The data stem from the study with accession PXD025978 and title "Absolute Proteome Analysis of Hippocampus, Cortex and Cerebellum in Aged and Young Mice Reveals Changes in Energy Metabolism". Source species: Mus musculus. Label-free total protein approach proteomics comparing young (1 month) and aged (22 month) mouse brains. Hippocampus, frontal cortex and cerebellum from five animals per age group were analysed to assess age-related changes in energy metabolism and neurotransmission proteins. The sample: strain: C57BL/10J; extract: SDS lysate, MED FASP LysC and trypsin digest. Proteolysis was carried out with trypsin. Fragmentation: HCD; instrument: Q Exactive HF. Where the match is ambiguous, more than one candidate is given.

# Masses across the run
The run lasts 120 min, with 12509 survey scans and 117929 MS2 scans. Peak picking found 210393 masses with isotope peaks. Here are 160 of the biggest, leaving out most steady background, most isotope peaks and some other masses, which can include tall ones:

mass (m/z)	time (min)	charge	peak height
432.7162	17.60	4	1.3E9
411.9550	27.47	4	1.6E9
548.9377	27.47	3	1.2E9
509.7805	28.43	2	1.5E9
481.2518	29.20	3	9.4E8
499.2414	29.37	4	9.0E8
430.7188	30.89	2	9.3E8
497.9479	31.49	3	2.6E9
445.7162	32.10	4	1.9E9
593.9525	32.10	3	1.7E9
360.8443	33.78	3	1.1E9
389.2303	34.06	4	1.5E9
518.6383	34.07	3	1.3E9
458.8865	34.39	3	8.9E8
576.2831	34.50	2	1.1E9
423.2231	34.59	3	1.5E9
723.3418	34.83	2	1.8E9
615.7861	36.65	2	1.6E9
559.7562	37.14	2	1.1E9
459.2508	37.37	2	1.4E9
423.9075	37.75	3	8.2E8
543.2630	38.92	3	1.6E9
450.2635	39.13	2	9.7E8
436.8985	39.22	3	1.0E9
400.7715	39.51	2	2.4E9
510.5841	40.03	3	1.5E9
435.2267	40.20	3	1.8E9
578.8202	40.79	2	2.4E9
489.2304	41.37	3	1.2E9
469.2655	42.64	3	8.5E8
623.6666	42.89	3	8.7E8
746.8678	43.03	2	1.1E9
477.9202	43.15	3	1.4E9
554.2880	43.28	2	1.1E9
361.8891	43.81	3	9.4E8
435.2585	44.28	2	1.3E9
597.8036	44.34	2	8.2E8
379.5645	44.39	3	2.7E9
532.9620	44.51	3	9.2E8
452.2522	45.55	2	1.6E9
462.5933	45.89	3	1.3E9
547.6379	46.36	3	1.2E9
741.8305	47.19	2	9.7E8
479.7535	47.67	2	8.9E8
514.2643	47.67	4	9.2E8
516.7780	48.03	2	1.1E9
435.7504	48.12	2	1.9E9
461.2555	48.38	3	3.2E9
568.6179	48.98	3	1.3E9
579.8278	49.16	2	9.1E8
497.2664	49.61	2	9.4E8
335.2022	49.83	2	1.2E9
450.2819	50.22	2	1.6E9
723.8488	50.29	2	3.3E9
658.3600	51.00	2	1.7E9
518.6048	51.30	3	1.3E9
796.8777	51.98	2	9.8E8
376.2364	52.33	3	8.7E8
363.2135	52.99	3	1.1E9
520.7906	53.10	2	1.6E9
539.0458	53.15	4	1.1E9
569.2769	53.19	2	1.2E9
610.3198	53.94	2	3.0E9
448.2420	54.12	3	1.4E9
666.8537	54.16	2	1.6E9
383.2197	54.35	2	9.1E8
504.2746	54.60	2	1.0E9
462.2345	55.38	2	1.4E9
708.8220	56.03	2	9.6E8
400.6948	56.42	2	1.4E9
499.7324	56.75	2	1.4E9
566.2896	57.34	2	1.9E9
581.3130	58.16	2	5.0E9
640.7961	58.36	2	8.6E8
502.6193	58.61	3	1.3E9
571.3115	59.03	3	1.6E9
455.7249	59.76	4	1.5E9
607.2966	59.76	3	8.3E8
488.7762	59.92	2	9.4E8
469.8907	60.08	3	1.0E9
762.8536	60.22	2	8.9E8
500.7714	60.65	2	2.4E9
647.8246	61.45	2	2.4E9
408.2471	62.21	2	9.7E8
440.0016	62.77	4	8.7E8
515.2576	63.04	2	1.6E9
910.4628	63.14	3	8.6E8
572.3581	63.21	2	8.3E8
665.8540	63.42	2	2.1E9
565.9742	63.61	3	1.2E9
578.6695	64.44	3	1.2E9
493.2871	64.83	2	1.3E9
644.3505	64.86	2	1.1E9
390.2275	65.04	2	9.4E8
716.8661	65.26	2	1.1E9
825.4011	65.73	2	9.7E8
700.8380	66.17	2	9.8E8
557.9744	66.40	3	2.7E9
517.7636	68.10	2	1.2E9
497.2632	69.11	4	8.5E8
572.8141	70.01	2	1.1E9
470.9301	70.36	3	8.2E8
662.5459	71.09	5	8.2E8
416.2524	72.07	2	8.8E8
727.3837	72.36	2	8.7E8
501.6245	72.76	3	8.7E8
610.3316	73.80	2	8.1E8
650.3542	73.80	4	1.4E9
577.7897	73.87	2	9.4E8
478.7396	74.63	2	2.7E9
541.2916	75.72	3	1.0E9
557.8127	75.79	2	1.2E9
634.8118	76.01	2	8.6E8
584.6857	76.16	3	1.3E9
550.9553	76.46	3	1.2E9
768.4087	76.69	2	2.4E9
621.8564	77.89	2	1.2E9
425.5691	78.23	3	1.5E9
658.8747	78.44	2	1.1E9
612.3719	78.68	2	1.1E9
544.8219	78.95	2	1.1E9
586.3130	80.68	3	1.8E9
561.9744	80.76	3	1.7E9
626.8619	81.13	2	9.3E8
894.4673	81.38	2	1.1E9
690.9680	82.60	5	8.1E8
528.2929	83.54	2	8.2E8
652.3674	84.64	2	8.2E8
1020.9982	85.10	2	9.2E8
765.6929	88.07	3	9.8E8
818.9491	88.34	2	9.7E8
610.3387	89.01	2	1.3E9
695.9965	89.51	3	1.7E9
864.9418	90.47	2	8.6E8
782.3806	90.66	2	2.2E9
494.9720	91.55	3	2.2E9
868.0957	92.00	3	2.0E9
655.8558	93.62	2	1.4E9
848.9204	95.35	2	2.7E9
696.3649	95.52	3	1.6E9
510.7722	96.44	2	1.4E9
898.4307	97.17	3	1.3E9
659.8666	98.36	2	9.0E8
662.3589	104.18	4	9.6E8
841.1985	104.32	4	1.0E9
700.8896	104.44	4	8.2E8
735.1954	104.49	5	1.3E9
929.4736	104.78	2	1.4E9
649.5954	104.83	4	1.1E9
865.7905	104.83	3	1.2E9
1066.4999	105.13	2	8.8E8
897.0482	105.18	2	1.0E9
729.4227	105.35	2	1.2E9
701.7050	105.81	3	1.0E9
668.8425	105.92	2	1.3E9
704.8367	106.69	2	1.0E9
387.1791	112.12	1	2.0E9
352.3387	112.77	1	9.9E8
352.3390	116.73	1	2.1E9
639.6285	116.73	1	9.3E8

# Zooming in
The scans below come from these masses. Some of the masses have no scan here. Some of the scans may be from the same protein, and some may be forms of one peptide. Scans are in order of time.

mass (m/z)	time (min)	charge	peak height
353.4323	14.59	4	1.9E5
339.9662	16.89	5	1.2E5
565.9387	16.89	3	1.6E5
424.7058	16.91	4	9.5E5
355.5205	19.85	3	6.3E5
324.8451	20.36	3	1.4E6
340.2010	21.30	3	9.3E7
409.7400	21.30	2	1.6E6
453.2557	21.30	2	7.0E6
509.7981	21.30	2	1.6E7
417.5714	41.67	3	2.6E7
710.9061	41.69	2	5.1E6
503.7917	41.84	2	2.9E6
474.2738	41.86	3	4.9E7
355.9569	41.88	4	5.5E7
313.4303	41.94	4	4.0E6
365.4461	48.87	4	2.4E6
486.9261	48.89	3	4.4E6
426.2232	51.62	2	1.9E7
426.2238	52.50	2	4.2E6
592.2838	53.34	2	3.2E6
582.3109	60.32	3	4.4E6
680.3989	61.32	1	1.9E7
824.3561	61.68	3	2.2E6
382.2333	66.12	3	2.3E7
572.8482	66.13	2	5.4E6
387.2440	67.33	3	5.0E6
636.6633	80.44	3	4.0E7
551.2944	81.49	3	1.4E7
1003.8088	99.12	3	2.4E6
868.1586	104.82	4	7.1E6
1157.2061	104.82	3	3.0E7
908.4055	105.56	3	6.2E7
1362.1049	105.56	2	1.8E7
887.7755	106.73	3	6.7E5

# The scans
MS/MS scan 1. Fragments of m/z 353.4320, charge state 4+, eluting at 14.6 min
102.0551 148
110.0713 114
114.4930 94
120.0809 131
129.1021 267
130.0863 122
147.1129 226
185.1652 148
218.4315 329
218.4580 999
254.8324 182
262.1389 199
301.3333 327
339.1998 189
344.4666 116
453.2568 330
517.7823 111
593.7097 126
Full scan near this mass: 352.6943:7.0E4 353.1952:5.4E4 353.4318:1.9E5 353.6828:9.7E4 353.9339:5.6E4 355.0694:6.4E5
Peptide matches:
- HRGRIGIDEDDK - 0.90
Fragment ions: {"imm E": 102.0551, "imm H": 110.0713, "y1-18": 129.1021, "y1-17": 130.0863, "y1": 147.1129, "y2": 262.1389, "b6^2": 339.1998, "b8^2": 453.2568, "b9^2": 517.7823}

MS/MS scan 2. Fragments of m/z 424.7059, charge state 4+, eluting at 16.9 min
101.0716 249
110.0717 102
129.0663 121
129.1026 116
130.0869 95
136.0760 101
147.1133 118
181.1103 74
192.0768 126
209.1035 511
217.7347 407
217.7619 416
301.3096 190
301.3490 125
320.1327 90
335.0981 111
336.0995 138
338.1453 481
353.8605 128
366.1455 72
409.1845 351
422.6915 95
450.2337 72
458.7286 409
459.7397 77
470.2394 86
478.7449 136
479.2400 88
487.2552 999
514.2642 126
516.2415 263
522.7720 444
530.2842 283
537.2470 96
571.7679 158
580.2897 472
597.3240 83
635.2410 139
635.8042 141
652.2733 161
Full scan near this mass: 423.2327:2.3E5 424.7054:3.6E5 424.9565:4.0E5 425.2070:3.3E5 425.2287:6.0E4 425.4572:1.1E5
Peptide matches:
- AHEAQDAGYRMYRK - 0.99
Fragment ions: {"imm Q": 101.0716, "imm H": 110.0717, "int AG": 129.0663, "y1-18": 129.1026, "y1-17": 130.0869, "imm Y": 136.0760, "y1": 147.1133, "a2": 181.1103, "b2": 209.1035, "b3-18": 320.1327, "b3": 338.1453, "b4": 409.1845, "y6-17^2": 450.2337, "y7-17^2": 478.7449, "y7^2": 487.2552, "y8-17^2": 514.2642, "y8^2": 522.7720, "b5": 537.2470, "y9-17^2": 571.7679, "y9^2": 580.2897, "y4": 597.3240, "b6-17": 635.2410, "y10-17^2": 635.8042, "b6": 652.2733}

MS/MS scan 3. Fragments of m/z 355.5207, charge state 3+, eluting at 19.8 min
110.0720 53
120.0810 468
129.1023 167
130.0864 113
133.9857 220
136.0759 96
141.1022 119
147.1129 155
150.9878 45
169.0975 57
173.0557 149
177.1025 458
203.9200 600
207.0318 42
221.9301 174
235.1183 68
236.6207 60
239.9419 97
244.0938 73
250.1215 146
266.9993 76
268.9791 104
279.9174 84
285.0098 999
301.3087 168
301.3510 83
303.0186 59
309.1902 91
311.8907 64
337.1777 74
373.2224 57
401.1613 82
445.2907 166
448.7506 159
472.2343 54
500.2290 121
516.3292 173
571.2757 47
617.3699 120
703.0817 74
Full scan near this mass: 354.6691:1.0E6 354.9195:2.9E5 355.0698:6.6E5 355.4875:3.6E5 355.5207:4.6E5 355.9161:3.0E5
Peptide matches:
- GFDGATAAARK - 0.99
Fragment ions: {"imm F": 120.0810, "y1-18": 129.1023, "y1-17": 130.0864, "y1": 147.1129, "a2": 177.1025, "int DGA": 244.0938, "y6^2": 309.1902, "y8^2": 373.2224, "y4": 445.2907, "y5": 516.3292, "y6": 617.3699}

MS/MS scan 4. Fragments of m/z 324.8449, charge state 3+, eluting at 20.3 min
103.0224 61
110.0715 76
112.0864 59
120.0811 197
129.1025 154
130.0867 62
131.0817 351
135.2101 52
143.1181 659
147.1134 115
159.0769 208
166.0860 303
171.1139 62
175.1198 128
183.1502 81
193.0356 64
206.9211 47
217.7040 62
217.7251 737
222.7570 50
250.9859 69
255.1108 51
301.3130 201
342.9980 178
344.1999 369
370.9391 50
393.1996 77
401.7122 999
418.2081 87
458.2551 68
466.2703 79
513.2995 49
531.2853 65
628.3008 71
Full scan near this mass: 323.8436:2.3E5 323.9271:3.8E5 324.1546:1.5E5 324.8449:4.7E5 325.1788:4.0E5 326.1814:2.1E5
Peptide matches:
- GLDRINER - 0.99
Fragment ions: {"imm R-17": 112.0864, "a2": 143.1181, "b2": 171.1139, "y1": 175.1198, "y5^2": 344.1999, "y6-17^2": 393.1996, "y6^2": 401.7122, "y3": 418.2081, "y7^2": 458.2551, "y4": 531.2853}

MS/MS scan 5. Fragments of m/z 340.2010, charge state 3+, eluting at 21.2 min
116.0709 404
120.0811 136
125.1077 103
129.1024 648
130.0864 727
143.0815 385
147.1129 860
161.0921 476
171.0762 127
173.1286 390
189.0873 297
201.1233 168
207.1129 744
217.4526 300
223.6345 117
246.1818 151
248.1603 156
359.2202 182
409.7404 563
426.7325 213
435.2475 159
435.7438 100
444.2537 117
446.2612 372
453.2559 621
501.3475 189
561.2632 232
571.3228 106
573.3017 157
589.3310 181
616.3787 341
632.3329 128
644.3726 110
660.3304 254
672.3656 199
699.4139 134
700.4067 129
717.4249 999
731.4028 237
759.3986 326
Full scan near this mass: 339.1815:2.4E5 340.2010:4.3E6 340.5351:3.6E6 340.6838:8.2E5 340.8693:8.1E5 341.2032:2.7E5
Peptide matches:
- LSTTDRVVK - 0.99
Fragment ions: {"y1-18": 129.1024, "y1-17": 130.0864, "y1": 147.1129, "int ST-28": 161.0921, "int ST-18": 171.0762, "y3^2": 173.1286, "int ST": 189.0873, "b2": 201.1233, "y2": 246.1818, "y6^2": 359.2202, "y7^2": 409.7404, "y8-18^2": 444.2537, "y8^2": 453.2559, "y4": 501.3475, "y5": 616.3787, "y6-18": 699.4139, "y6": 717.4249}

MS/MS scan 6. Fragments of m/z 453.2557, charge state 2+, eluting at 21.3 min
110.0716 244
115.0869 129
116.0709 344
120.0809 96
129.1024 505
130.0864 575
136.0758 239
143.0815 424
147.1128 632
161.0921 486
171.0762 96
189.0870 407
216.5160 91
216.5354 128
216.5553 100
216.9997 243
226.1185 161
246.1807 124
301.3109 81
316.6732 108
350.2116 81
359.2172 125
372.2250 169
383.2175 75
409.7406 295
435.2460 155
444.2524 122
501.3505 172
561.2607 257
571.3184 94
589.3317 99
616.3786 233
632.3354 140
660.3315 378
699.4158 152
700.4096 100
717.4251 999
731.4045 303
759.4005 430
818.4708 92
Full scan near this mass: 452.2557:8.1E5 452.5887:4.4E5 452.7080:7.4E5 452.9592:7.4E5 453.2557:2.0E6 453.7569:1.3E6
Compared with scan 5, the neutral mass is about 113.08 Da lighter. The two peak together, so the shorter may have broken off the longer in the ion source. The peaks in common include scan 5's y1, y2, y4, y5, y6, y6^2 and y7^2.
Peptide matches:
- STTDRVVK - 0.99
Fragment ions: {"y1-18": 129.1024, "y1-17": 130.0864, "y1": 147.1128, "a2": 161.0921, "b2-18": 171.0762, "b2": 189.0870, "y2": 246.1807, "y6-18^2": 350.2116, "y6^2": 359.2172, "y7^2": 409.7406, "p-18^2": 444.2524, "y4": 501.3505, "b5": 561.2607, "y5": 616.3786, "a6": 632.3354, "b6": 660.3315, "y6-18": 699.4158, "y6": 717.4251, "a7": 731.4045, "b7": 759.4005, "y7": 818.4708}

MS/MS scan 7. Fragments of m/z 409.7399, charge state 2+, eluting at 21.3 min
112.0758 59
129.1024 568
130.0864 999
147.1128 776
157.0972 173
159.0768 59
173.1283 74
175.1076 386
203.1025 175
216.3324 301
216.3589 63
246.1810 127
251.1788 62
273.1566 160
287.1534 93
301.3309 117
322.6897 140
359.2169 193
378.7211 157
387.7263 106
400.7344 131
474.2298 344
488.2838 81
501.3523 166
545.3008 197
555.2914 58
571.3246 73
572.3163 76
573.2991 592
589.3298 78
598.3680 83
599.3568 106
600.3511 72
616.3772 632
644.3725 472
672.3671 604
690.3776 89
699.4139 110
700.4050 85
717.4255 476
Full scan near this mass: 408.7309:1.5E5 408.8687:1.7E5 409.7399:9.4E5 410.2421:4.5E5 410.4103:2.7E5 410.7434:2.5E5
Compared with scan 6, this peptide measures about 87.03 Da lighter. The two peak together, so the shorter may have broken off the longer in the ion source. The peaks in common include that scan's y1, y2, y4, y5, y6 and y6^2. Shifted by that mass: that scan's b5 to 474.2298 (b4 here), b6 to 573.2991 (b5 here), b7 to 672.3671 (b6 here).
Peptide matches:
- TTDRVVK - 0.99
Fragment ions: {"y1-18": 129.1024, "y1-17": 130.0864, "y1": 147.1128, "a2": 175.1076, "b2": 203.1025, "y2": 246.1810, "y4^2": 251.1788, "b5^2": 287.1534, "y6^2": 359.2169, "p-18^2": 400.7344, "b4": 474.2298, "y4": 501.3523, "a5": 545.3008, "b5-18": 555.2914, "b5": 573.2991, "y5-18": 598.3680, "y5-17": 599.3568, "y5": 616.3772, "a6": 644.3725, "b6": 672.3671, "y6-18": 699.4139, "y6-17": 700.4050, "y6": 717.4255}

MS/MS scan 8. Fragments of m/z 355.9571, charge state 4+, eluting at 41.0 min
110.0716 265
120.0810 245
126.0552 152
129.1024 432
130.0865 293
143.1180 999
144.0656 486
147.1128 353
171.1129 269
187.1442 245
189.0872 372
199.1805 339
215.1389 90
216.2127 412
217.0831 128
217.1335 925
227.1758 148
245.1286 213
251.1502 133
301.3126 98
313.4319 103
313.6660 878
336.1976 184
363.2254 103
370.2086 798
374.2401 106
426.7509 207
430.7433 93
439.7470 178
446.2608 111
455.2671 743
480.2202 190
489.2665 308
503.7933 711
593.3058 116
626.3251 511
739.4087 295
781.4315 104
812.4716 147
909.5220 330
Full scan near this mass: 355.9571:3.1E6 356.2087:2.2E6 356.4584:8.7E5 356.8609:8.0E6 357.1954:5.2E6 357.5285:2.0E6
Peptide matches:
- AVPFPPSHRLTAK - 0.99
Fragment ions: {"imm H": 110.0716, "imm F": 120.0810, "y1-18": 129.1024, "y1-17": 130.0865, "a2": 143.1180, "y1": 147.1128, "b2": 171.1129, "y11^4": 313.4319, "y9^3": 336.1976, "y6^2": 363.2254, "y8-18^2": 446.2608, "y8^2": 455.2671, "y9^2": 503.7933, "y7": 812.4716, "y8": 909.5220}
Looks chimeric with: DTILHDNLK (3+, m/z 356.86): b2 217.0831, y3 374.2401, y4 489.2665, y5 626.3251, y6 739.4087

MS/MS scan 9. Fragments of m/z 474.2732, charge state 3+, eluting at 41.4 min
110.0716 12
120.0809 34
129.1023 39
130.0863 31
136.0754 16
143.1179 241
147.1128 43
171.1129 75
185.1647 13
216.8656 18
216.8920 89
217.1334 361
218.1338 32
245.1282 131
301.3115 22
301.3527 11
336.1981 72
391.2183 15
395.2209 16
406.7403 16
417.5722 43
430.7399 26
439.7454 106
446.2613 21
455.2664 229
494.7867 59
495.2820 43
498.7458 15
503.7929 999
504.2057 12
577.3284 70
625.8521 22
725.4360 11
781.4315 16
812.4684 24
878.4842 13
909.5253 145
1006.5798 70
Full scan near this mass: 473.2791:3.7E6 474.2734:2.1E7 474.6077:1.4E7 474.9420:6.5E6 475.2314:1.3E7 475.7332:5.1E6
The same neutral mass as scan 8, in a different charge state and at about the same time. Recurring here: scan 8's b2, y1, y7, y8, y8^2 and y9^2.
Peptide matches:
- AVPFPPSHRLTAK - 0.99
Fragment ions: {"imm H": 110.0716, "imm F": 120.0809, "y1-18": 129.1023, "y1-17": 130.0863, "a2": 143.1179, "y1": 147.1128, "b2": 171.1129, "int PF-28": 217.1334, "int PF": 245.1282, "y7^2": 406.7403, "y11^3": 417.5722, "y8-18^2": 446.2613, "y8^2": 455.2664, "y9-18^2": 494.7867, "y9-17^2": 495.2820, "y9^2": 503.7929, "y10^2": 577.3284, "y11^2": 625.8521, "y6": 725.4360, "y7": 812.4684, "y8": 909.5253, "y9": 1006.5798}

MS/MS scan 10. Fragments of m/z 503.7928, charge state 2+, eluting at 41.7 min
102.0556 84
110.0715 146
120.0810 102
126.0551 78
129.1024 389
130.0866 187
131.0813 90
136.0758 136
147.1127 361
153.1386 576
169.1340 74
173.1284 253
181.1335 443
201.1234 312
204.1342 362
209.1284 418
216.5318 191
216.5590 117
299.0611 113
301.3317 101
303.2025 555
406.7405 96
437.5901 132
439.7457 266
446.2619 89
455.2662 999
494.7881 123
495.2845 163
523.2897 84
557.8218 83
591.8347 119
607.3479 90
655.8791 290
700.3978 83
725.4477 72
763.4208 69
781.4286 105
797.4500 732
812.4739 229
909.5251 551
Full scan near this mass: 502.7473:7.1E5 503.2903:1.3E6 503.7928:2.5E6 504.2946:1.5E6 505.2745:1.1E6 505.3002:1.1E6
Against scan 9, this peptide measures about 414.23 Da lighter. The two peak together, so the shorter may have broken off the longer in the ion source. Shared peaks include scan 9's y1, y6, y7, y7^2, y8 and y8^2.
Peptide matches:
- PPSHRLTAK - 0.99
Fragment ions: {"imm H": 110.0715, "y1-18": 129.1024, "y1-17": 130.0866, "y1": 147.1127, "y2-17": 201.1234, "y7^2": 406.7405, "y8-18^2": 446.2619, "y8^2": 455.2662, "p-18^2": 494.7881, "p-17^2": 495.2845, "y6": 725.4477, "y7": 812.4739, "y8": 909.5251}

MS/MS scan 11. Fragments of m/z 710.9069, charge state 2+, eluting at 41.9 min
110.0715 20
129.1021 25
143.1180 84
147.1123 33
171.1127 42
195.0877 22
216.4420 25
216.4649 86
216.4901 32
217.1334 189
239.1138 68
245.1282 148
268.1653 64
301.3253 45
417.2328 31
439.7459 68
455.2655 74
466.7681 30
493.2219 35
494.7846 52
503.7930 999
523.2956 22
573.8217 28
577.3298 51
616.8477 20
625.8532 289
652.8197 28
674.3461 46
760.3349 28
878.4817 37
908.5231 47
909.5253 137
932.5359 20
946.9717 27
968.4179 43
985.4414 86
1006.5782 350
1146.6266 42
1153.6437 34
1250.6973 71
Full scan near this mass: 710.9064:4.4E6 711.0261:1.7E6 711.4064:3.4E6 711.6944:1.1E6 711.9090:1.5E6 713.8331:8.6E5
Same neutral mass as scan 8, in a different charge state. Shared peaks include that scan's b2, y1, y8, y8^2 and y9^2.
Peptide matches:
- AVPFPPSHRLTAK - 0.90
Fragment ions: {"imm H": 110.0715, "y1-18": 129.1021, "a2": 143.1180, "y1": 147.1123, "b2": 171.1127, "int PF-28": 217.1334, "int PF": 245.1282, "b3": 268.1653, "y8^2": 455.2655, "y9-18^2": 494.7846, "y9^2": 503.7930, "y10^2": 577.3298, "y11-18^2": 616.8477, "y11^2": 625.8532, "y8": 909.5253, "y9": 1006.5782, "y10": 1153.6437, "y11": 1250.6973}

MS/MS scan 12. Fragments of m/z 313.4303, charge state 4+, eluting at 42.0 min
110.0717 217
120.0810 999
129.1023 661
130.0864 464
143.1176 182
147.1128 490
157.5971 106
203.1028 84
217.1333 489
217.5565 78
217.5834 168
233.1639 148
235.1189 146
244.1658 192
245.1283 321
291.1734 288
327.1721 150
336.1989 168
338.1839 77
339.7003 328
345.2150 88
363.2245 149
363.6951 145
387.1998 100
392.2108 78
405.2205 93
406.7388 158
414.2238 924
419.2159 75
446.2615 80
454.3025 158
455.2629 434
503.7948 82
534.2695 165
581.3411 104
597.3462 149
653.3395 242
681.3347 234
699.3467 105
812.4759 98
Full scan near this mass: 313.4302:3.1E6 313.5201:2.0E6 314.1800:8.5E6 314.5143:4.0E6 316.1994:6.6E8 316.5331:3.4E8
Against scan 9, the neutral mass is about 170.11 Da lighter. Recurring here: that scan's y1, y7, y7^2, y8^2 and y9^2.
Peptide matches:
- PFPPSHRLTAK - 0.99
Fragment ions: {"imm H": 110.0717, "imm F": 120.0810, "y1-18": 129.1023, "y1-17": 130.0864, "y1": 147.1128, "a2": 217.1333, "b2": 245.1283, "y9^3": 336.1989, "y6^2": 363.2245, "y7^2": 406.7388, "y8-18^2": 446.2615, "y8^2": 455.2629, "y9^2": 503.7948, "y7": 812.4759}

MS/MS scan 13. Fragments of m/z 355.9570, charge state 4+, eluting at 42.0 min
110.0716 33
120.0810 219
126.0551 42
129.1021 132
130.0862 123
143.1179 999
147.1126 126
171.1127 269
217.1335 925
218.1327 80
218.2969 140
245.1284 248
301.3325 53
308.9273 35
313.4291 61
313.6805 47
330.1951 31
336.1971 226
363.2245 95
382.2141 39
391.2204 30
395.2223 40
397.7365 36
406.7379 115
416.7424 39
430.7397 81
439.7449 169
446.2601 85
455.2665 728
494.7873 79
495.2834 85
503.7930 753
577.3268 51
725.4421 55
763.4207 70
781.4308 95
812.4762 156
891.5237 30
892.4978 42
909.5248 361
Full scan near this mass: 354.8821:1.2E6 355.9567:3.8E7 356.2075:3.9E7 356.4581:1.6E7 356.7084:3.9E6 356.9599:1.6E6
The same neutral mass as scan 11, at another charge and at about the same time. Shared peaks include scan 11's b2, y1, y8, y8^2, y9^2 and y10^2.
Peptide matches:
- AVPFPPSHRLTAK - 0.99
Fragment ions: {"imm H": 110.0716, "imm F": 120.0810, "y1-18": 129.1021, "y1-17": 130.0862, "a2": 143.1179, "y1": 147.1126, "b2": 171.1127, "int PF-28": 217.1335, "int PF": 245.1284, "y11^4": 313.4291, "y11^4 M+1": 313.6805, "y9^3": 336.1971, "y6^2": 363.2245, "y7-18^2": 397.7365, "y7^2": 406.7379, "y8-18^2": 446.2601, "y8^2": 455.2665, "y9-18^2": 494.7873, "y9-17^2": 495.2834, "y9^2": 503.7930, "y10^2": 577.3268, "y6": 725.4421, "y7": 812.4762, "y8-18": 891.5237, "y8-17": 892.4978, "y8": 909.5248}

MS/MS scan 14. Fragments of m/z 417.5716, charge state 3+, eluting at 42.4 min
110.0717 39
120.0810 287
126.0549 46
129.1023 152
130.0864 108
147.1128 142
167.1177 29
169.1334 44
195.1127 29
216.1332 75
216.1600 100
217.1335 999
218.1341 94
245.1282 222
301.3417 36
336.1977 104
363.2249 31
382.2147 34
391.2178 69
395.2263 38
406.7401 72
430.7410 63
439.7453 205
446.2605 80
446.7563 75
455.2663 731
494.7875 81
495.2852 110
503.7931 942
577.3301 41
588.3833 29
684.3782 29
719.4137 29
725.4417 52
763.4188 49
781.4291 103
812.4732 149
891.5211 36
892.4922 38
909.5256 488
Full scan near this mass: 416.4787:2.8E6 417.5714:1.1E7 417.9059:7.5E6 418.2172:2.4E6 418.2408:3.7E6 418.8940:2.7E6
The same neutral mass as scan 12, in a different charge state and at about the same time. The peaks in common include that scan's b2, y1, y6^2, y7, y7^2, y8^2, y9^2 and y9^3.
Peptide matches:
- PFPPSHRLTAK - 0.99
Fragment ions: {"imm H": 110.0717, "imm F": 120.0810, "y1-18": 129.1023, "y1-17": 130.0864, "y1": 147.1128, "int PP-28": 167.1177, "int PP": 195.1127, "a2": 217.1335, "a2 M+1": 218.1341, "b2": 245.1282, "y9^3": 336.1977, "y6^2": 363.2249, "y7^2": 406.7401, "y8-18^2": 446.2605, "y8-17^2": 446.7563, "y8^2": 455.2663, "y9-18^2": 494.7875, "y9-17^2": 495.2852, "y9^2": 503.7931, "y10^2": 577.3301, "y5": 588.3833, "y6": 725.4417, "y7": 812.4732, "y8-18": 891.5211, "y8-17": 892.4922, "y8": 909.5256}

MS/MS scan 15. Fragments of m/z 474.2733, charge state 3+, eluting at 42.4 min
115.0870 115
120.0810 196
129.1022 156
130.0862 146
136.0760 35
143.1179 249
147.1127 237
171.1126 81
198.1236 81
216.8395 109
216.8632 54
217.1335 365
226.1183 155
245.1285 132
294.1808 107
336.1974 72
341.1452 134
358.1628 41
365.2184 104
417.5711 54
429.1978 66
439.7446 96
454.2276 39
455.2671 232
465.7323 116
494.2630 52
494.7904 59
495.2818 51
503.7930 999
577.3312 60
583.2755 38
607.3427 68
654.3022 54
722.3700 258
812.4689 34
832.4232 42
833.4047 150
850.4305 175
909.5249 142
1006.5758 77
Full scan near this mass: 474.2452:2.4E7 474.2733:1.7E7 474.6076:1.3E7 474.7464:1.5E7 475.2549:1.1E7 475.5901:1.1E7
The same precursor as scan 9. The peaks in common include scan 9's y1, y7, y8, y8^2, y9, y9^2, y10^2 and y11^3.
Peptide matches:
- AVPFPPSHRLTAK - 0.99
Fragment ions: {"imm F": 120.0810, "y1-18": 129.1022, "y1-17": 130.0862, "a2": 143.1179, "y1": 147.1127, "b2": 171.1126, "int PF-28": 217.1335, "int PF": 245.1285, "y11^3": 417.5711, "y8^2": 455.2671, "y9-18^2": 494.7904, "y9-17^2": 495.2818, "y9^2": 503.7930, "y10^2": 577.3312, "y7": 812.4689, "y8": 909.5249, "y9": 1006.5758}

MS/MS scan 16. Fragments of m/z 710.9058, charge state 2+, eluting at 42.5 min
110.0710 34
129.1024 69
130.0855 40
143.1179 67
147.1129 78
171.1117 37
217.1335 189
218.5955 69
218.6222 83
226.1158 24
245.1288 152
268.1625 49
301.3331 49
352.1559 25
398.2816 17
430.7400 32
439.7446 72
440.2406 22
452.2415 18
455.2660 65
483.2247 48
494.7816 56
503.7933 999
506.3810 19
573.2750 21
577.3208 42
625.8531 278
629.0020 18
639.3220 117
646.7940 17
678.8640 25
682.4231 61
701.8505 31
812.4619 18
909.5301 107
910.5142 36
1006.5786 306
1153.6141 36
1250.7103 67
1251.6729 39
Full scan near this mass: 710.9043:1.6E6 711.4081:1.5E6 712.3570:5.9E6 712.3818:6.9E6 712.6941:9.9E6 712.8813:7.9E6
Same neutral mass as scan 9, at another charge. Shared peaks include that scan's y1, y7, y8, y8^2, y9, y9^2, y10^2 and y11^2.
Peptide matches:
- AVPFPPSHRLTAK - 0.99
Fragment ions: {"imm H": 110.0710, "y1-18": 129.1024, "y1-17": 130.0855, "a2": 143.1179, "y1": 147.1129, "b2": 171.1117, "int PF-28": 217.1335, "int PF": 245.1288, "b3": 268.1625, "y8^2": 455.2660, "y9-18^2": 494.7816, "y9^2": 503.7933, "y10^2": 577.3208, "y11^2": 625.8531, "y7": 812.4619, "y8": 909.5301, "y9": 1006.5786, "y11": 1250.7103}

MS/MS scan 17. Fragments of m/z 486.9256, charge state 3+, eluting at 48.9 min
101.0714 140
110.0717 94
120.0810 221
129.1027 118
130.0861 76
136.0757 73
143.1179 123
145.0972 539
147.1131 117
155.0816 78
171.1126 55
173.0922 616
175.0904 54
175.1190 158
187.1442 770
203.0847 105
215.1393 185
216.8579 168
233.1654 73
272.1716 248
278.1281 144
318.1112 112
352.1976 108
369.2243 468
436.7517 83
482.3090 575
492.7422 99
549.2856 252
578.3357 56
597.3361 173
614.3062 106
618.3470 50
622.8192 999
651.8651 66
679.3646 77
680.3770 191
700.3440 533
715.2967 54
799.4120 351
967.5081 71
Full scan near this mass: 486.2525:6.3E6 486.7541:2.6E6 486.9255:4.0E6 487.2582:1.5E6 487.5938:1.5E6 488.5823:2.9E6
Peptide matches:
- TLFLLRGNHECR - 0.99
Fragment ions: {"imm H": 110.0717, "imm F": 120.0810, "y1": 175.1190, "a2": 187.1442, "b2": 215.1393, "y2": 278.1281, "y8^2": 492.7422, "y9^2": 549.2856, "y10-17^2": 614.3062, "y10^2": 622.8192, "y11^2": 679.3646, "y6": 715.2967}

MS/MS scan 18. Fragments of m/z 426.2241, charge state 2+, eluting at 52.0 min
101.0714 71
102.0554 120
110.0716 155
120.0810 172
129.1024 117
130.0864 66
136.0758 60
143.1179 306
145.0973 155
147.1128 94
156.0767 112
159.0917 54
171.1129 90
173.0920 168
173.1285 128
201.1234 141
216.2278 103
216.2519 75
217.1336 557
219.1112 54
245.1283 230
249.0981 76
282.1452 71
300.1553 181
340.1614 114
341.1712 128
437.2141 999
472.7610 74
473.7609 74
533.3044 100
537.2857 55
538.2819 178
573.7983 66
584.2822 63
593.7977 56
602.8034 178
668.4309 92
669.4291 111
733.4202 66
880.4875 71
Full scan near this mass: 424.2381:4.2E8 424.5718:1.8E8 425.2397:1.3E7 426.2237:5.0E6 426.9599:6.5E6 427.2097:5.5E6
Against scan 16, the neutral mass is about 569.36 Da lighter. Shared peaks include scan 16's b2. Shifted by that mass, divided by the ion's charge: that scan's y8 to 340.1614 (y3 here), y9 to 437.2141 (y4 here), y9^2 to 219.1112 (y4^2 here), y11^2 to 341.1712 (y6^2 here).
Peptide matches:
- AVPFPPSH - 0.98
Fragment ions: {"imm H": 110.0716, "imm F": 120.0810, "a2": 143.1179, "y1": 156.0767, "b2": 171.1129, "y4^2": 219.1112, "int PPS": 282.1452, "y3": 340.1614, "y6^2": 341.1712, "y4": 437.2141, "y5": 584.2822}

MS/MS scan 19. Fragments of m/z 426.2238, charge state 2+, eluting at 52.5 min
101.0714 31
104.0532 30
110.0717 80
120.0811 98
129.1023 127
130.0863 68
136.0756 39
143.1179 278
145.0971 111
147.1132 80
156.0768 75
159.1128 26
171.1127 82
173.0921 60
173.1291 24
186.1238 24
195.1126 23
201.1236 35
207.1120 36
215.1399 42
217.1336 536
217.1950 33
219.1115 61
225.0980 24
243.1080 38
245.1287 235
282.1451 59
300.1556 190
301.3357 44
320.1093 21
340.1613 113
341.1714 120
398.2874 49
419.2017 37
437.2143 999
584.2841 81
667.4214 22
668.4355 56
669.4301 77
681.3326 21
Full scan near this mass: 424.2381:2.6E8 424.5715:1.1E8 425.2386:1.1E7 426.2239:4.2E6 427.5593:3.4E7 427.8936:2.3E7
The same precursor as scan 18. Recurring here: scan 18's b2, y1, y3, y4, y4^2, y5 and y6^2.
Peptide matches:
- AVPFPPSH - 0.99
Fragment ions: {"imm H": 110.0717, "imm F": 120.0811, "a2": 143.1179, "y1": 156.0768, "b2": 171.1127, "int PP": 195.1126, "int PF-28": 217.1336, "y4^2": 219.1115, "y2-18": 225.0980, "y2": 243.1080, "int PF": 245.1287, "int PPS": 282.1451, "y3": 340.1613, "y6^2": 341.1714, "y4-18": 419.2017, "y4": 437.2143, "y5": 584.2841, "y6": 681.3326}

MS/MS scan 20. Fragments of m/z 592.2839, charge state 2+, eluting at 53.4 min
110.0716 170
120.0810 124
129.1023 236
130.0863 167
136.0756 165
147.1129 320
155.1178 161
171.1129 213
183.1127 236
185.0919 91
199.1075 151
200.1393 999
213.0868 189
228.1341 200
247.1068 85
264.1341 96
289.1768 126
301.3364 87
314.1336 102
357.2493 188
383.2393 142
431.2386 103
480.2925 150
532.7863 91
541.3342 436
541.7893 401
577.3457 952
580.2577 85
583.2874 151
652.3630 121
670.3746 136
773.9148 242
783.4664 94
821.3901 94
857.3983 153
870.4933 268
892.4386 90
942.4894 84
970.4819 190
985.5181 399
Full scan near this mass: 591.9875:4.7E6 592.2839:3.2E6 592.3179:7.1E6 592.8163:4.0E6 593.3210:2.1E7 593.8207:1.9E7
Peptide matches:
- QYALQCVQCK - 0.90
Fragment ions: {"y1-18": 129.1023, "y1-17": 130.0863, "imm Y": 136.0756, "y1": 147.1129, "a2": 264.1341, "y5": 580.2577, "p-18^2": 583.2874, "y7": 821.3901, "y8": 892.4386}

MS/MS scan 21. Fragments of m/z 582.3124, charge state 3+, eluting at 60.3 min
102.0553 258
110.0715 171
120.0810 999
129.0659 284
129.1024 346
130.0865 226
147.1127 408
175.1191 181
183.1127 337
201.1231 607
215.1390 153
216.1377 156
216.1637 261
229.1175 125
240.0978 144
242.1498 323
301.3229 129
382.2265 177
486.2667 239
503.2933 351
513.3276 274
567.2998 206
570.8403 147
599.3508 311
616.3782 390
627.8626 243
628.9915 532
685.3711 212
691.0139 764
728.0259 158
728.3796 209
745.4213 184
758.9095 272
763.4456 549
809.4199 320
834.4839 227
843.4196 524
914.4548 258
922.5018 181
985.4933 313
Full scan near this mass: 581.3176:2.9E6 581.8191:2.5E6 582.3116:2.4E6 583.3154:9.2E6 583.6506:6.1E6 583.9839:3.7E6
Peptide matches:
- EVFDNDGKPRVDILK - 0.90
Fragment ions: {"a1": 102.0553, "imm F": 120.0810, "y1-18": 129.1024, "y1-17": 130.0865, "y1": 147.1127, "a2": 201.1231, "b2": 229.1175, "y9^2": 513.3276, "y10^2": 570.8403, "y11^2": 627.8626, "y12^2": 685.3711, "y13^2": 758.9095}

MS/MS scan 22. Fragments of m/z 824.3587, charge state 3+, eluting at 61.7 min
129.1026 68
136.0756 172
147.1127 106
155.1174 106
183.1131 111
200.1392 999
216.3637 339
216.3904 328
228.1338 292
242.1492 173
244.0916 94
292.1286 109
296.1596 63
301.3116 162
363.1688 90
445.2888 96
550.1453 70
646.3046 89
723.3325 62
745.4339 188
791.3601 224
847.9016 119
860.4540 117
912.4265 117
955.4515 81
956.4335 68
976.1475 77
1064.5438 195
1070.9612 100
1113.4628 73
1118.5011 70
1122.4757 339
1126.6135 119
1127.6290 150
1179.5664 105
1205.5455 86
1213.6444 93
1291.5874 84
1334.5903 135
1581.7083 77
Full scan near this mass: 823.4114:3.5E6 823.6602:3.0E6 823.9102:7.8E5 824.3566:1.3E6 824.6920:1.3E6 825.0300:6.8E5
Peptide matches:
- NICSDDELGSEEDGFDGATAAARK - 0.90
Fragment ions: {"y1-18": 129.1026, "y1": 147.1127, "a2": 200.1392, "b2": 228.1338, "int DGA": 244.0916, "y4": 445.2888, "y13-17^2": 646.3046, "y8": 745.4339, "y16^2": 791.3601, "y17^2": 847.9016, "y9": 860.4540, "y18^2": 912.4265, "y11": 1064.5438, "y21^2": 1070.9612, "y22-18^2": 1113.4628, "y22^2": 1122.4757, "y12": 1179.5664, "y13-17": 1291.5874, "y16": 1581.7083}

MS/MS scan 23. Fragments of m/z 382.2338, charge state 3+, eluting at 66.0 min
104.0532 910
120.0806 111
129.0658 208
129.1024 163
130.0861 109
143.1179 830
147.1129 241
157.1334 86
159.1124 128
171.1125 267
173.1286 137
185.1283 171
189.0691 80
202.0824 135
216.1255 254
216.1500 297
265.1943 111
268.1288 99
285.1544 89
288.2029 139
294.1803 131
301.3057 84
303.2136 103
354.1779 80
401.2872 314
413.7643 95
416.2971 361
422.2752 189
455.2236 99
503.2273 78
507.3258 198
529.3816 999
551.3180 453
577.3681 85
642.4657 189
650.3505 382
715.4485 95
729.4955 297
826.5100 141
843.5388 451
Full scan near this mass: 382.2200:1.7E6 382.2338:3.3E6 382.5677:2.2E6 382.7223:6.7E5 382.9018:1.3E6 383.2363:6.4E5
Peptide matches:
- MGINSILLRK - 0.99
Fragment ions: {"imm M": 104.0532, "y1-18": 129.1024, "y1-17": 130.0861, "int GI-28": 143.1179, "y1": 147.1129, "int GI": 171.1125, "b2": 189.0691, "int NS": 202.0824, "y4^2": 265.1943, "int GIN": 285.1544, "y2": 303.2136, "y7-17^2": 413.7643, "y3": 416.2971, "y7^2": 422.2752, "b5": 503.2273, "y9^2": 507.3258, "y4": 529.3816, "y5": 642.4657, "y6": 729.4955, "y7-17": 826.5100, "y7": 843.5388}

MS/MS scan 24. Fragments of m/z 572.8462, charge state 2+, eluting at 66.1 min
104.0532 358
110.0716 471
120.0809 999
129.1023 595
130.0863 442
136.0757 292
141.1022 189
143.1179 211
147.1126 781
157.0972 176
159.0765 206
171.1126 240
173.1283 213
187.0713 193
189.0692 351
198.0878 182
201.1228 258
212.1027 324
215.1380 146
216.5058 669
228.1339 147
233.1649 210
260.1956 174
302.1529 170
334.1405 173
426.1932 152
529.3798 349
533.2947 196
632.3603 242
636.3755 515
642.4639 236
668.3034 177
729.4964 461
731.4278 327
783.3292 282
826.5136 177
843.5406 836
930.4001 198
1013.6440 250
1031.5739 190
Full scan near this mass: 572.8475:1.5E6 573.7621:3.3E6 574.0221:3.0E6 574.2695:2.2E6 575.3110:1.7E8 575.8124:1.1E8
The same neutral mass as scan 23, at another charge and at about the same time. The peaks in common include that scan's b2, y1, y4, y5, y6 and y7.
Peptide matches:
- MGINSILLRK - 0.99
Fragment ions: {"imm M": 104.0532, "y1-18": 129.1023, "y1-17": 130.0863, "y1": 147.1126, "b2": 189.0692, "b3": 302.1529, "y4": 529.3798, "y5": 642.4639, "y6": 729.4964, "y7-17": 826.5136, "y7": 843.5406, "y9": 1013.6440}

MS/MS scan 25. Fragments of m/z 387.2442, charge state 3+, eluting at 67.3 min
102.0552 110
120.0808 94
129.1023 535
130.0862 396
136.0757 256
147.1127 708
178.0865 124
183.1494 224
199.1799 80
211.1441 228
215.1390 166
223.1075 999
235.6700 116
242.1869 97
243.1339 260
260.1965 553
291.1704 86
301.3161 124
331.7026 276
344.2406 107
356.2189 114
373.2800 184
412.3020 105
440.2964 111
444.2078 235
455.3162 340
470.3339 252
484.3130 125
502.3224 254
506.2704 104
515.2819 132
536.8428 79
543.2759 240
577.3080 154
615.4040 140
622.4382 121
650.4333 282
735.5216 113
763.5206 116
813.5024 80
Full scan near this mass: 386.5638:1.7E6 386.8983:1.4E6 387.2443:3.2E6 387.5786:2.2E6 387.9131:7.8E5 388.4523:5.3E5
Peptide matches:
- SYVRALPLLK - 0.99
Fragment ions: {"y1-18": 129.1023, "y1-17": 130.0862, "imm Y": 136.0757, "y1": 147.1127, "int LP-28": 183.1494, "int LP": 211.1441, "a2": 223.1075, "y4^2": 235.6700, "y2-18": 242.1869, "y2": 260.1965, "y3": 373.2800, "int VRAL": 440.2964, "y8^2": 455.3162, "y4": 470.3339, "b4": 506.2704, "y9^2": 536.8428, "b5": 577.3080}
Looks chimeric with: KADEVLEILK (3+, m/z 386.56): b4 444.2078, y4 502.3224, b5 543.2759, y5 615.4040

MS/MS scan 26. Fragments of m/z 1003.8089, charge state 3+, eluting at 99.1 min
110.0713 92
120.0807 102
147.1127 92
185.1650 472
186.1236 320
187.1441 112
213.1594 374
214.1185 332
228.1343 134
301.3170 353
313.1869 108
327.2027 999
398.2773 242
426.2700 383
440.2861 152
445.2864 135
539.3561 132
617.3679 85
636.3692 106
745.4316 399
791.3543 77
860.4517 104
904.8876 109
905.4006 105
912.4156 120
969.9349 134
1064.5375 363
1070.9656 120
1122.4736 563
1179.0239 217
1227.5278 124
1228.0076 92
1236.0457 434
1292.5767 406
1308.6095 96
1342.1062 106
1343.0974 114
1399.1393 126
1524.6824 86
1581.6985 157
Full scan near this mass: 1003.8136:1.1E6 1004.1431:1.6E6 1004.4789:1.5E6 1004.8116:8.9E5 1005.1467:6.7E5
Against scan 22, the neutral mass is about 538.35 Da heavier. Recurring here: scan 22's y8, y9, y11, y16, y16^2, y18^2, y21^2 and y22^2.
Peptide matches:
- LVNVLNICSDDELGSEEDGFDGATAAARK - 0.99
Fragment ions: {"imm F": 120.0807, "y1": 147.1127, "a2": 185.1650, "int VN-28": 186.1236, "b2": 213.1594, "int VN": 214.1185, "int LN": 228.1343, "int VNV": 313.1869, "b3": 327.2027, "a4": 398.2773, "b4": 426.2700, "int VLNI": 440.2861, "y4": 445.2864, "b5": 539.3561, "y6": 617.3679, "b6-17": 636.3692, "y8": 745.4316, "y16^2": 791.3543, "y9": 860.4517, "y18^2": 912.4156, "y19^2": 969.9349, "y11": 1064.5375, "y21^2": 1070.9656, "y22^2": 1122.4736, "y23^2": 1179.0239, "y24-17^2": 1227.5278, "y24^2": 1236.0457, "y25^2": 1292.5767, "y13": 1308.6095, "y26^2": 1342.1062, "y27^2": 1399.1393, "y15": 1524.6824, "y16": 1581.6985}

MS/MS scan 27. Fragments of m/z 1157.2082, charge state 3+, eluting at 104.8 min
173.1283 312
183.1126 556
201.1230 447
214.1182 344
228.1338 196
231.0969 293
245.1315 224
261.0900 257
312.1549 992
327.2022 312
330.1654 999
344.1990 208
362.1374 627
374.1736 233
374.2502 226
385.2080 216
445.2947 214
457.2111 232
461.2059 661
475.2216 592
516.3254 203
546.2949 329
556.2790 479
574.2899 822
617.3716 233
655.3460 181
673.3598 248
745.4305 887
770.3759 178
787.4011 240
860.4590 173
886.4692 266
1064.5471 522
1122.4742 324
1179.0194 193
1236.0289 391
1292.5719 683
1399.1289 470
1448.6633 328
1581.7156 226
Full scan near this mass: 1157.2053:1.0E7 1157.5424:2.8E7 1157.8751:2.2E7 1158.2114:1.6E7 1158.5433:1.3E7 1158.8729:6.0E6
Against scan 26, this peptide measures about 460.20 Da heavier. The peaks in common include scan 26's y9, y11, y16, y22^2, y23^2, y24^2, y25^2 and y27^2. Shifted by that mass: scan 26's b2 to 673.3598 (b6 here), b3 to 787.4011 (b7 here), b4 to 886.4692 (b8 here).
Peptide matches:
- VTEMLVNVLNICSDDELGSEEDGFDGATAAARK - 0.99
Fragment ions: {"a2": 173.1283, "b2-18": 183.1126, "b2": 201.1230, "int VN": 214.1182, "int LN": 228.1338, "int TE": 231.0969, "int ML": 245.1315, "int EM": 261.0900, "b3-18": 312.1549, "int LVN": 327.2022, "b3": 330.1654, "int MLV": 344.1990, "int TEM": 362.1374, "int EML": 374.1736, "y3": 374.2502, "b4": 461.2059, "int TEML": 475.2216, "y5": 516.3254, "a5": 546.2949, "b5-18": 556.2790, "b5": 574.2899, "y6": 617.3716, "b6-18": 655.3460, "b6": 673.3598, "y8": 745.4305, "b7-17": 770.3759, "b7": 787.4011, "y9": 860.4590, "b8": 886.4692, "y11": 1064.5471, "y22^2": 1122.4742, "y23^2": 1179.0194, "y24^2": 1236.0289, "y25^2": 1292.5719, "y27^2": 1399.1289, "y28^2": 1448.6633, "y16": 1581.7156}

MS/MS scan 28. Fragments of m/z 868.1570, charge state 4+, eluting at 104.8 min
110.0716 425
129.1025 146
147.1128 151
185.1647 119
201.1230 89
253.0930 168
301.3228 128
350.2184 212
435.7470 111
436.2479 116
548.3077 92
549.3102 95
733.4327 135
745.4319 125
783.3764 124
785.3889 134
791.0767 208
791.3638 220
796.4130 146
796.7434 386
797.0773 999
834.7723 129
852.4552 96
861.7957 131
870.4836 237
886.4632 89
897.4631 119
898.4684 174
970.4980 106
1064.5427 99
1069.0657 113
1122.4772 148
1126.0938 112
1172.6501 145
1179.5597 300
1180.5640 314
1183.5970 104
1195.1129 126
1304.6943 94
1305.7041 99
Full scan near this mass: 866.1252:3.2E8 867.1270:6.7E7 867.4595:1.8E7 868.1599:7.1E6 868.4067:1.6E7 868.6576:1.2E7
Same neutral mass as scan 27, at another charge and at about the same time. Recurring here: that scan's b2, b8, y8, y11 and y22^2.
Peptide matches:
- VTEMLVNVLNICSDDELGSEEDGFDGATAAARK - 0.90
Fragment ions: {"y1-18": 129.1025, "y1": 147.1128, "b2": 201.1230, "y8": 745.4319, "y16^2": 791.3638, "b8": 886.4632, "y11": 1064.5427, "y22^2": 1122.4772, "y12": 1179.5597, "y12 M+1": 1180.5640}

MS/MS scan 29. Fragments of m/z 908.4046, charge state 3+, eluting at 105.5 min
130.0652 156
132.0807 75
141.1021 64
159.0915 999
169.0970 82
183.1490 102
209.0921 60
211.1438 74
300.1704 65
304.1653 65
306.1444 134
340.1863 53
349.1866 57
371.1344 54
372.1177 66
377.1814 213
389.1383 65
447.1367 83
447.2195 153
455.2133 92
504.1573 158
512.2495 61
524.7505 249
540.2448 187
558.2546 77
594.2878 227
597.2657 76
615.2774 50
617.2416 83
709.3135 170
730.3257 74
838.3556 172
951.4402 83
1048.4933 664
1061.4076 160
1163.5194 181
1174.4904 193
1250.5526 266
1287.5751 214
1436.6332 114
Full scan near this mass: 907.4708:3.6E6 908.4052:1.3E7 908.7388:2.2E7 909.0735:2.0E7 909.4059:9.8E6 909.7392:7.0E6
Peptide matches:
- EPPAYGPMCDILWSDPLEDFGNEK - 0.99
Fragment ions: {"int PA-28": 141.1021, "imm W": 159.0915, "int PA": 169.0970, "int PL-28": 183.1490, "b2-18": 209.0921, "int PL": 211.1438, "int LW": 300.1704, "b3-18": 306.1444, "int PLE": 340.1863, "b4-18": 377.1814, "int PMCD": 447.1367, "y4": 447.2195, "int DPLE": 455.2133, "y9^2": 524.7505, "b5-18": 540.2448, "b5": 558.2546, "y5": 594.2878, "b6-18": 597.2657, "b6": 615.2774, "y6": 709.3135, "y7": 838.3556, "y8": 951.4402, "y9": 1048.4933, "b10": 1061.4076, "y10": 1163.5194, "b11": 1174.4904, "y11": 1250.5526, "b12": 1287.5751, "y12": 1436.6332}

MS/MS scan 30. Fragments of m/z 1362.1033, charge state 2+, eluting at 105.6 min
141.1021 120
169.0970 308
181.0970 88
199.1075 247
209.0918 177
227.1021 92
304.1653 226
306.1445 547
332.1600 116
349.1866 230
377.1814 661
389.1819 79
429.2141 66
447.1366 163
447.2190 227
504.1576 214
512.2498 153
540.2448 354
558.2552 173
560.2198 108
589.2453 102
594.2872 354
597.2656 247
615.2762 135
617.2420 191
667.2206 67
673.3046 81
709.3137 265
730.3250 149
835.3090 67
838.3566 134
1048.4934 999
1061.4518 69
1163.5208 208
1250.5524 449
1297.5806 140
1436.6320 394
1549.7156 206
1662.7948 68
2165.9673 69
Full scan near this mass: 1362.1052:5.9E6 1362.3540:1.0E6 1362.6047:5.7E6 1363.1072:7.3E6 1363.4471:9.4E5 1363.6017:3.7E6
The same neutral mass as scan 29, in a different charge state and at about the same time. Shared peaks include that scan's y4, y5, y6, y7, y9, y10, y11 and y12.
Peptide matches:
- EPPAYGPMCDILWSDPLEDFGNEK - 0.99
Fragment ions: {"int PA-28": 141.1021, "int PA": 169.0970, "a2": 199.1075, "b2-18": 209.0918, "b2": 227.1021, "b3-18": 306.1445, "int PAY": 332.1600, "b4-18": 377.1814, "int PAYG": 389.1819, "int PPAY": 429.2141, "int PMCD": 447.1366, "y4": 447.2190, "b5-18": 540.2448, "b5": 558.2552, "int PMCDI": 560.2198, "y5": 594.2872, "b6-18": 597.2656, "b6": 615.2762, "int PMCDIL": 673.3046, "y6": 709.3137, "y7": 838.3566, "y9": 1048.4934, "y10": 1163.5208, "y11": 1250.5524, "y23^2": 1297.5806, "y12": 1436.6320, "y13": 1549.7156, "y14": 1662.7948, "y19": 2165.9673}

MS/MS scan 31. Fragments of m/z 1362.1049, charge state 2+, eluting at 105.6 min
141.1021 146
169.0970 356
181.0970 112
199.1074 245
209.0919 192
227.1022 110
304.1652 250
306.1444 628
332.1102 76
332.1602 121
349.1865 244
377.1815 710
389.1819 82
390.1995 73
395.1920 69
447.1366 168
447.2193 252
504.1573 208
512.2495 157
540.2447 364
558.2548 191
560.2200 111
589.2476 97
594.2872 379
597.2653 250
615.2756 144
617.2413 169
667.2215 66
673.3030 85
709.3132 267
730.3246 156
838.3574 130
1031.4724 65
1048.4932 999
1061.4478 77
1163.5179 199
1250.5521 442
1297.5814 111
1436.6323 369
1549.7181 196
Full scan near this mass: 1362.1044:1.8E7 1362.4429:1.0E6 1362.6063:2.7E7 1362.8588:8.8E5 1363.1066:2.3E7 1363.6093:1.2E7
Same precursor as scan 30 and at about the same time. Shared peaks include that scan's y6, y7, y9, y10, y11, y12, y13 and y23^2.
Peptide matches:
- EPPAYGPMCDILWSDPLEDFGNEK - 0.99
Fragment ions: {"int PA-28": 141.1021, "int PA": 169.0970, "a2": 199.1074, "b2-18": 209.0919, "b2": 227.1022, "b3-18": 306.1444, "int PMC": 332.1102, "int PAY": 332.1602, "b4-18": 377.1815, "int PAYG": 389.1819, "y3": 390.1995, "b4": 395.1920, "int PMCD": 447.1366, "y4": 447.2193, "b5-18": 540.2447, "b5": 558.2548, "int PMCDI": 560.2200, "y5": 594.2872, "b6-18": 597.2653, "b6": 615.2756, "int PMCDIL": 673.3030, "y6": 709.3132, "y7": 838.3574, "y9-17": 1031.4724, "y9": 1048.4932, "y10": 1163.5179, "y11": 1250.5521, "y23^2": 1297.5814, "y12": 1436.6323, "y13": 1549.7181}

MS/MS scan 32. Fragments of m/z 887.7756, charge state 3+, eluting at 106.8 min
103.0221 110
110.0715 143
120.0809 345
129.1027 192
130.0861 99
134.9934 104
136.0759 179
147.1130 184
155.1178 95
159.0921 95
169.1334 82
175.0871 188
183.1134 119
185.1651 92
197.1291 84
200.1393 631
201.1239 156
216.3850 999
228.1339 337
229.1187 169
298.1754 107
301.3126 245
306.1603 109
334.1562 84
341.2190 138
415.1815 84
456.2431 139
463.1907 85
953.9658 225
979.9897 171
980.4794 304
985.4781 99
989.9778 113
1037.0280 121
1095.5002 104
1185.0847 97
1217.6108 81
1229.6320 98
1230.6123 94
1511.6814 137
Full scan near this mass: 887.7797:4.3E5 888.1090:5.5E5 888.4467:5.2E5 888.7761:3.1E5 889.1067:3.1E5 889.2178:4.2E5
Peptide matches:
- NLLDIDAPVTVCGDIHGQFFDLMK - 0.90
Fragment ions: {"imm H": 110.0715, "imm F": 120.0809, "y1-18": 129.1027, "y1-17": 130.0861, "y1": 147.1130, "a2": 200.1393, "b2": 228.1339, "int PVT": 298.1754, "b3": 341.2190, "int DIDA": 415.1815, "b4": 456.2431, "y17^2": 953.9658, "y18-18^2": 980.4794, "y8": 985.4781, "y22^2": 1217.6108}

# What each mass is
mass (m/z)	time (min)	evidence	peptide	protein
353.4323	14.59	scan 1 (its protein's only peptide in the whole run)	HRGRIGIDEDDK	Brd2 (rests on one peptide)
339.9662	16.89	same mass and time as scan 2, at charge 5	AHEAQDAGYRMYRK	Ppp3ca (or a close relative)
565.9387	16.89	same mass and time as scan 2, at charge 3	AHEAQDAGYRMYRK	Ppp3ca (or a close relative)
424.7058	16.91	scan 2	AHEAQDAGYRMYRK	Ppp3ca (or a close relative)
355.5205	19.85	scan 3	GFDGATAAARK	Ppp3ca (or a close relative)
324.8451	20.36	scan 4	GLDRINER	Ppp3ca (or a close relative)
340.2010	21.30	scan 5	LSTTDRVVK	Ppp3ca
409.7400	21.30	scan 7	TTDRVVK	Ppp3ca
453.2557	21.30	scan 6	STTDRVVK	Ppp3ca
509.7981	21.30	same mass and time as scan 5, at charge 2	LSTTDRVVK	Ppp3ca
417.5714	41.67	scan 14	PFPPSHRLTAK	Ppp3ca
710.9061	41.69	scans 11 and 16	AVPFPPSHRLTAK	Ppp3ca
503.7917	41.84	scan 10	PPSHRLTAK	Ppp3ca
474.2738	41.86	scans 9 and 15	AVPFPPSHRLTAK	Ppp3ca
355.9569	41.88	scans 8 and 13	AVPFPPSHRLTAK	Ppp3ca
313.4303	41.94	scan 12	PFPPSHRLTAK	Ppp3ca
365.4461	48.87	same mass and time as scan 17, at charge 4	TLFLLRGNHECR	Ppp3ca (or a close relative)
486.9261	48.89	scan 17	TLFLLRGNHECR	Ppp3ca (or a close relative)
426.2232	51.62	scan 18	AVPFPPSH	Ppp3ca
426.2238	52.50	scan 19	AVPFPPSH	Ppp3ca
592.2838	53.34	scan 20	QYALQCVQCK	Fhl2
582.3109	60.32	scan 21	EVFDNDGKPRVDILK	Ppp3ca
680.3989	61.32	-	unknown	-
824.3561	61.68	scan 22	NICSDDELGSEEDGFDGATAAARK	Ppp3ca
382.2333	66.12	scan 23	MGINSILLRK	Tmem35a
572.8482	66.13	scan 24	MGINSILLRK	Tmem35a
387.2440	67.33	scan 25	SYVRALPLLK	Tmem35a
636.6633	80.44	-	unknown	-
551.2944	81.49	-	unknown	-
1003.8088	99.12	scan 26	LVNVLNICSDDELGSEEDGFDGATAAARK	Ppp3ca
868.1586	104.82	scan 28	VTEMLVNVLNICSDDELGSEEDGFDGATAAARK	Ppp3ca
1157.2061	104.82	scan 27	VTEMLVNVLNICSDDELGSEEDGFDGATAAARK	Ppp3ca
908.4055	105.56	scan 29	EPPAYGPMCDILWSDPLEDFGNEK	Ppp3ca
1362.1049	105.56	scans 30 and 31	EPPAYGPMCDILWSDPLEDFGNEK	Ppp3ca
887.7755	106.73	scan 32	NLLDIDAPVTVCGDIHGQFFDLMK	Ppp3ca

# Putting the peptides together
- Scans 2, 3, 4, 5, 6, 7, 8, 9, 10, 11, 12, 13, 14, 15, 16, 17, 18, 19, 21, 22, 26, 27, 28, 29, 30, 31 and 32: 17 peptides of Protein phosphatase 3 catalytic subunit alpha (Ppp3ca, P63328). These scans cover residues 11-47, 77-100, 143-154, 220-243, 280-293, 361-393 and 475-482 of its 521 residues. 4 of the peptides could also come from a close relative.
- Scans 23, 24 and 25: 2 peptides of Novel acetylcholine receptor chaperone (Tmem35a, Q9D328). These scans cover residues 46-55 and 57-66 of its 167 residues.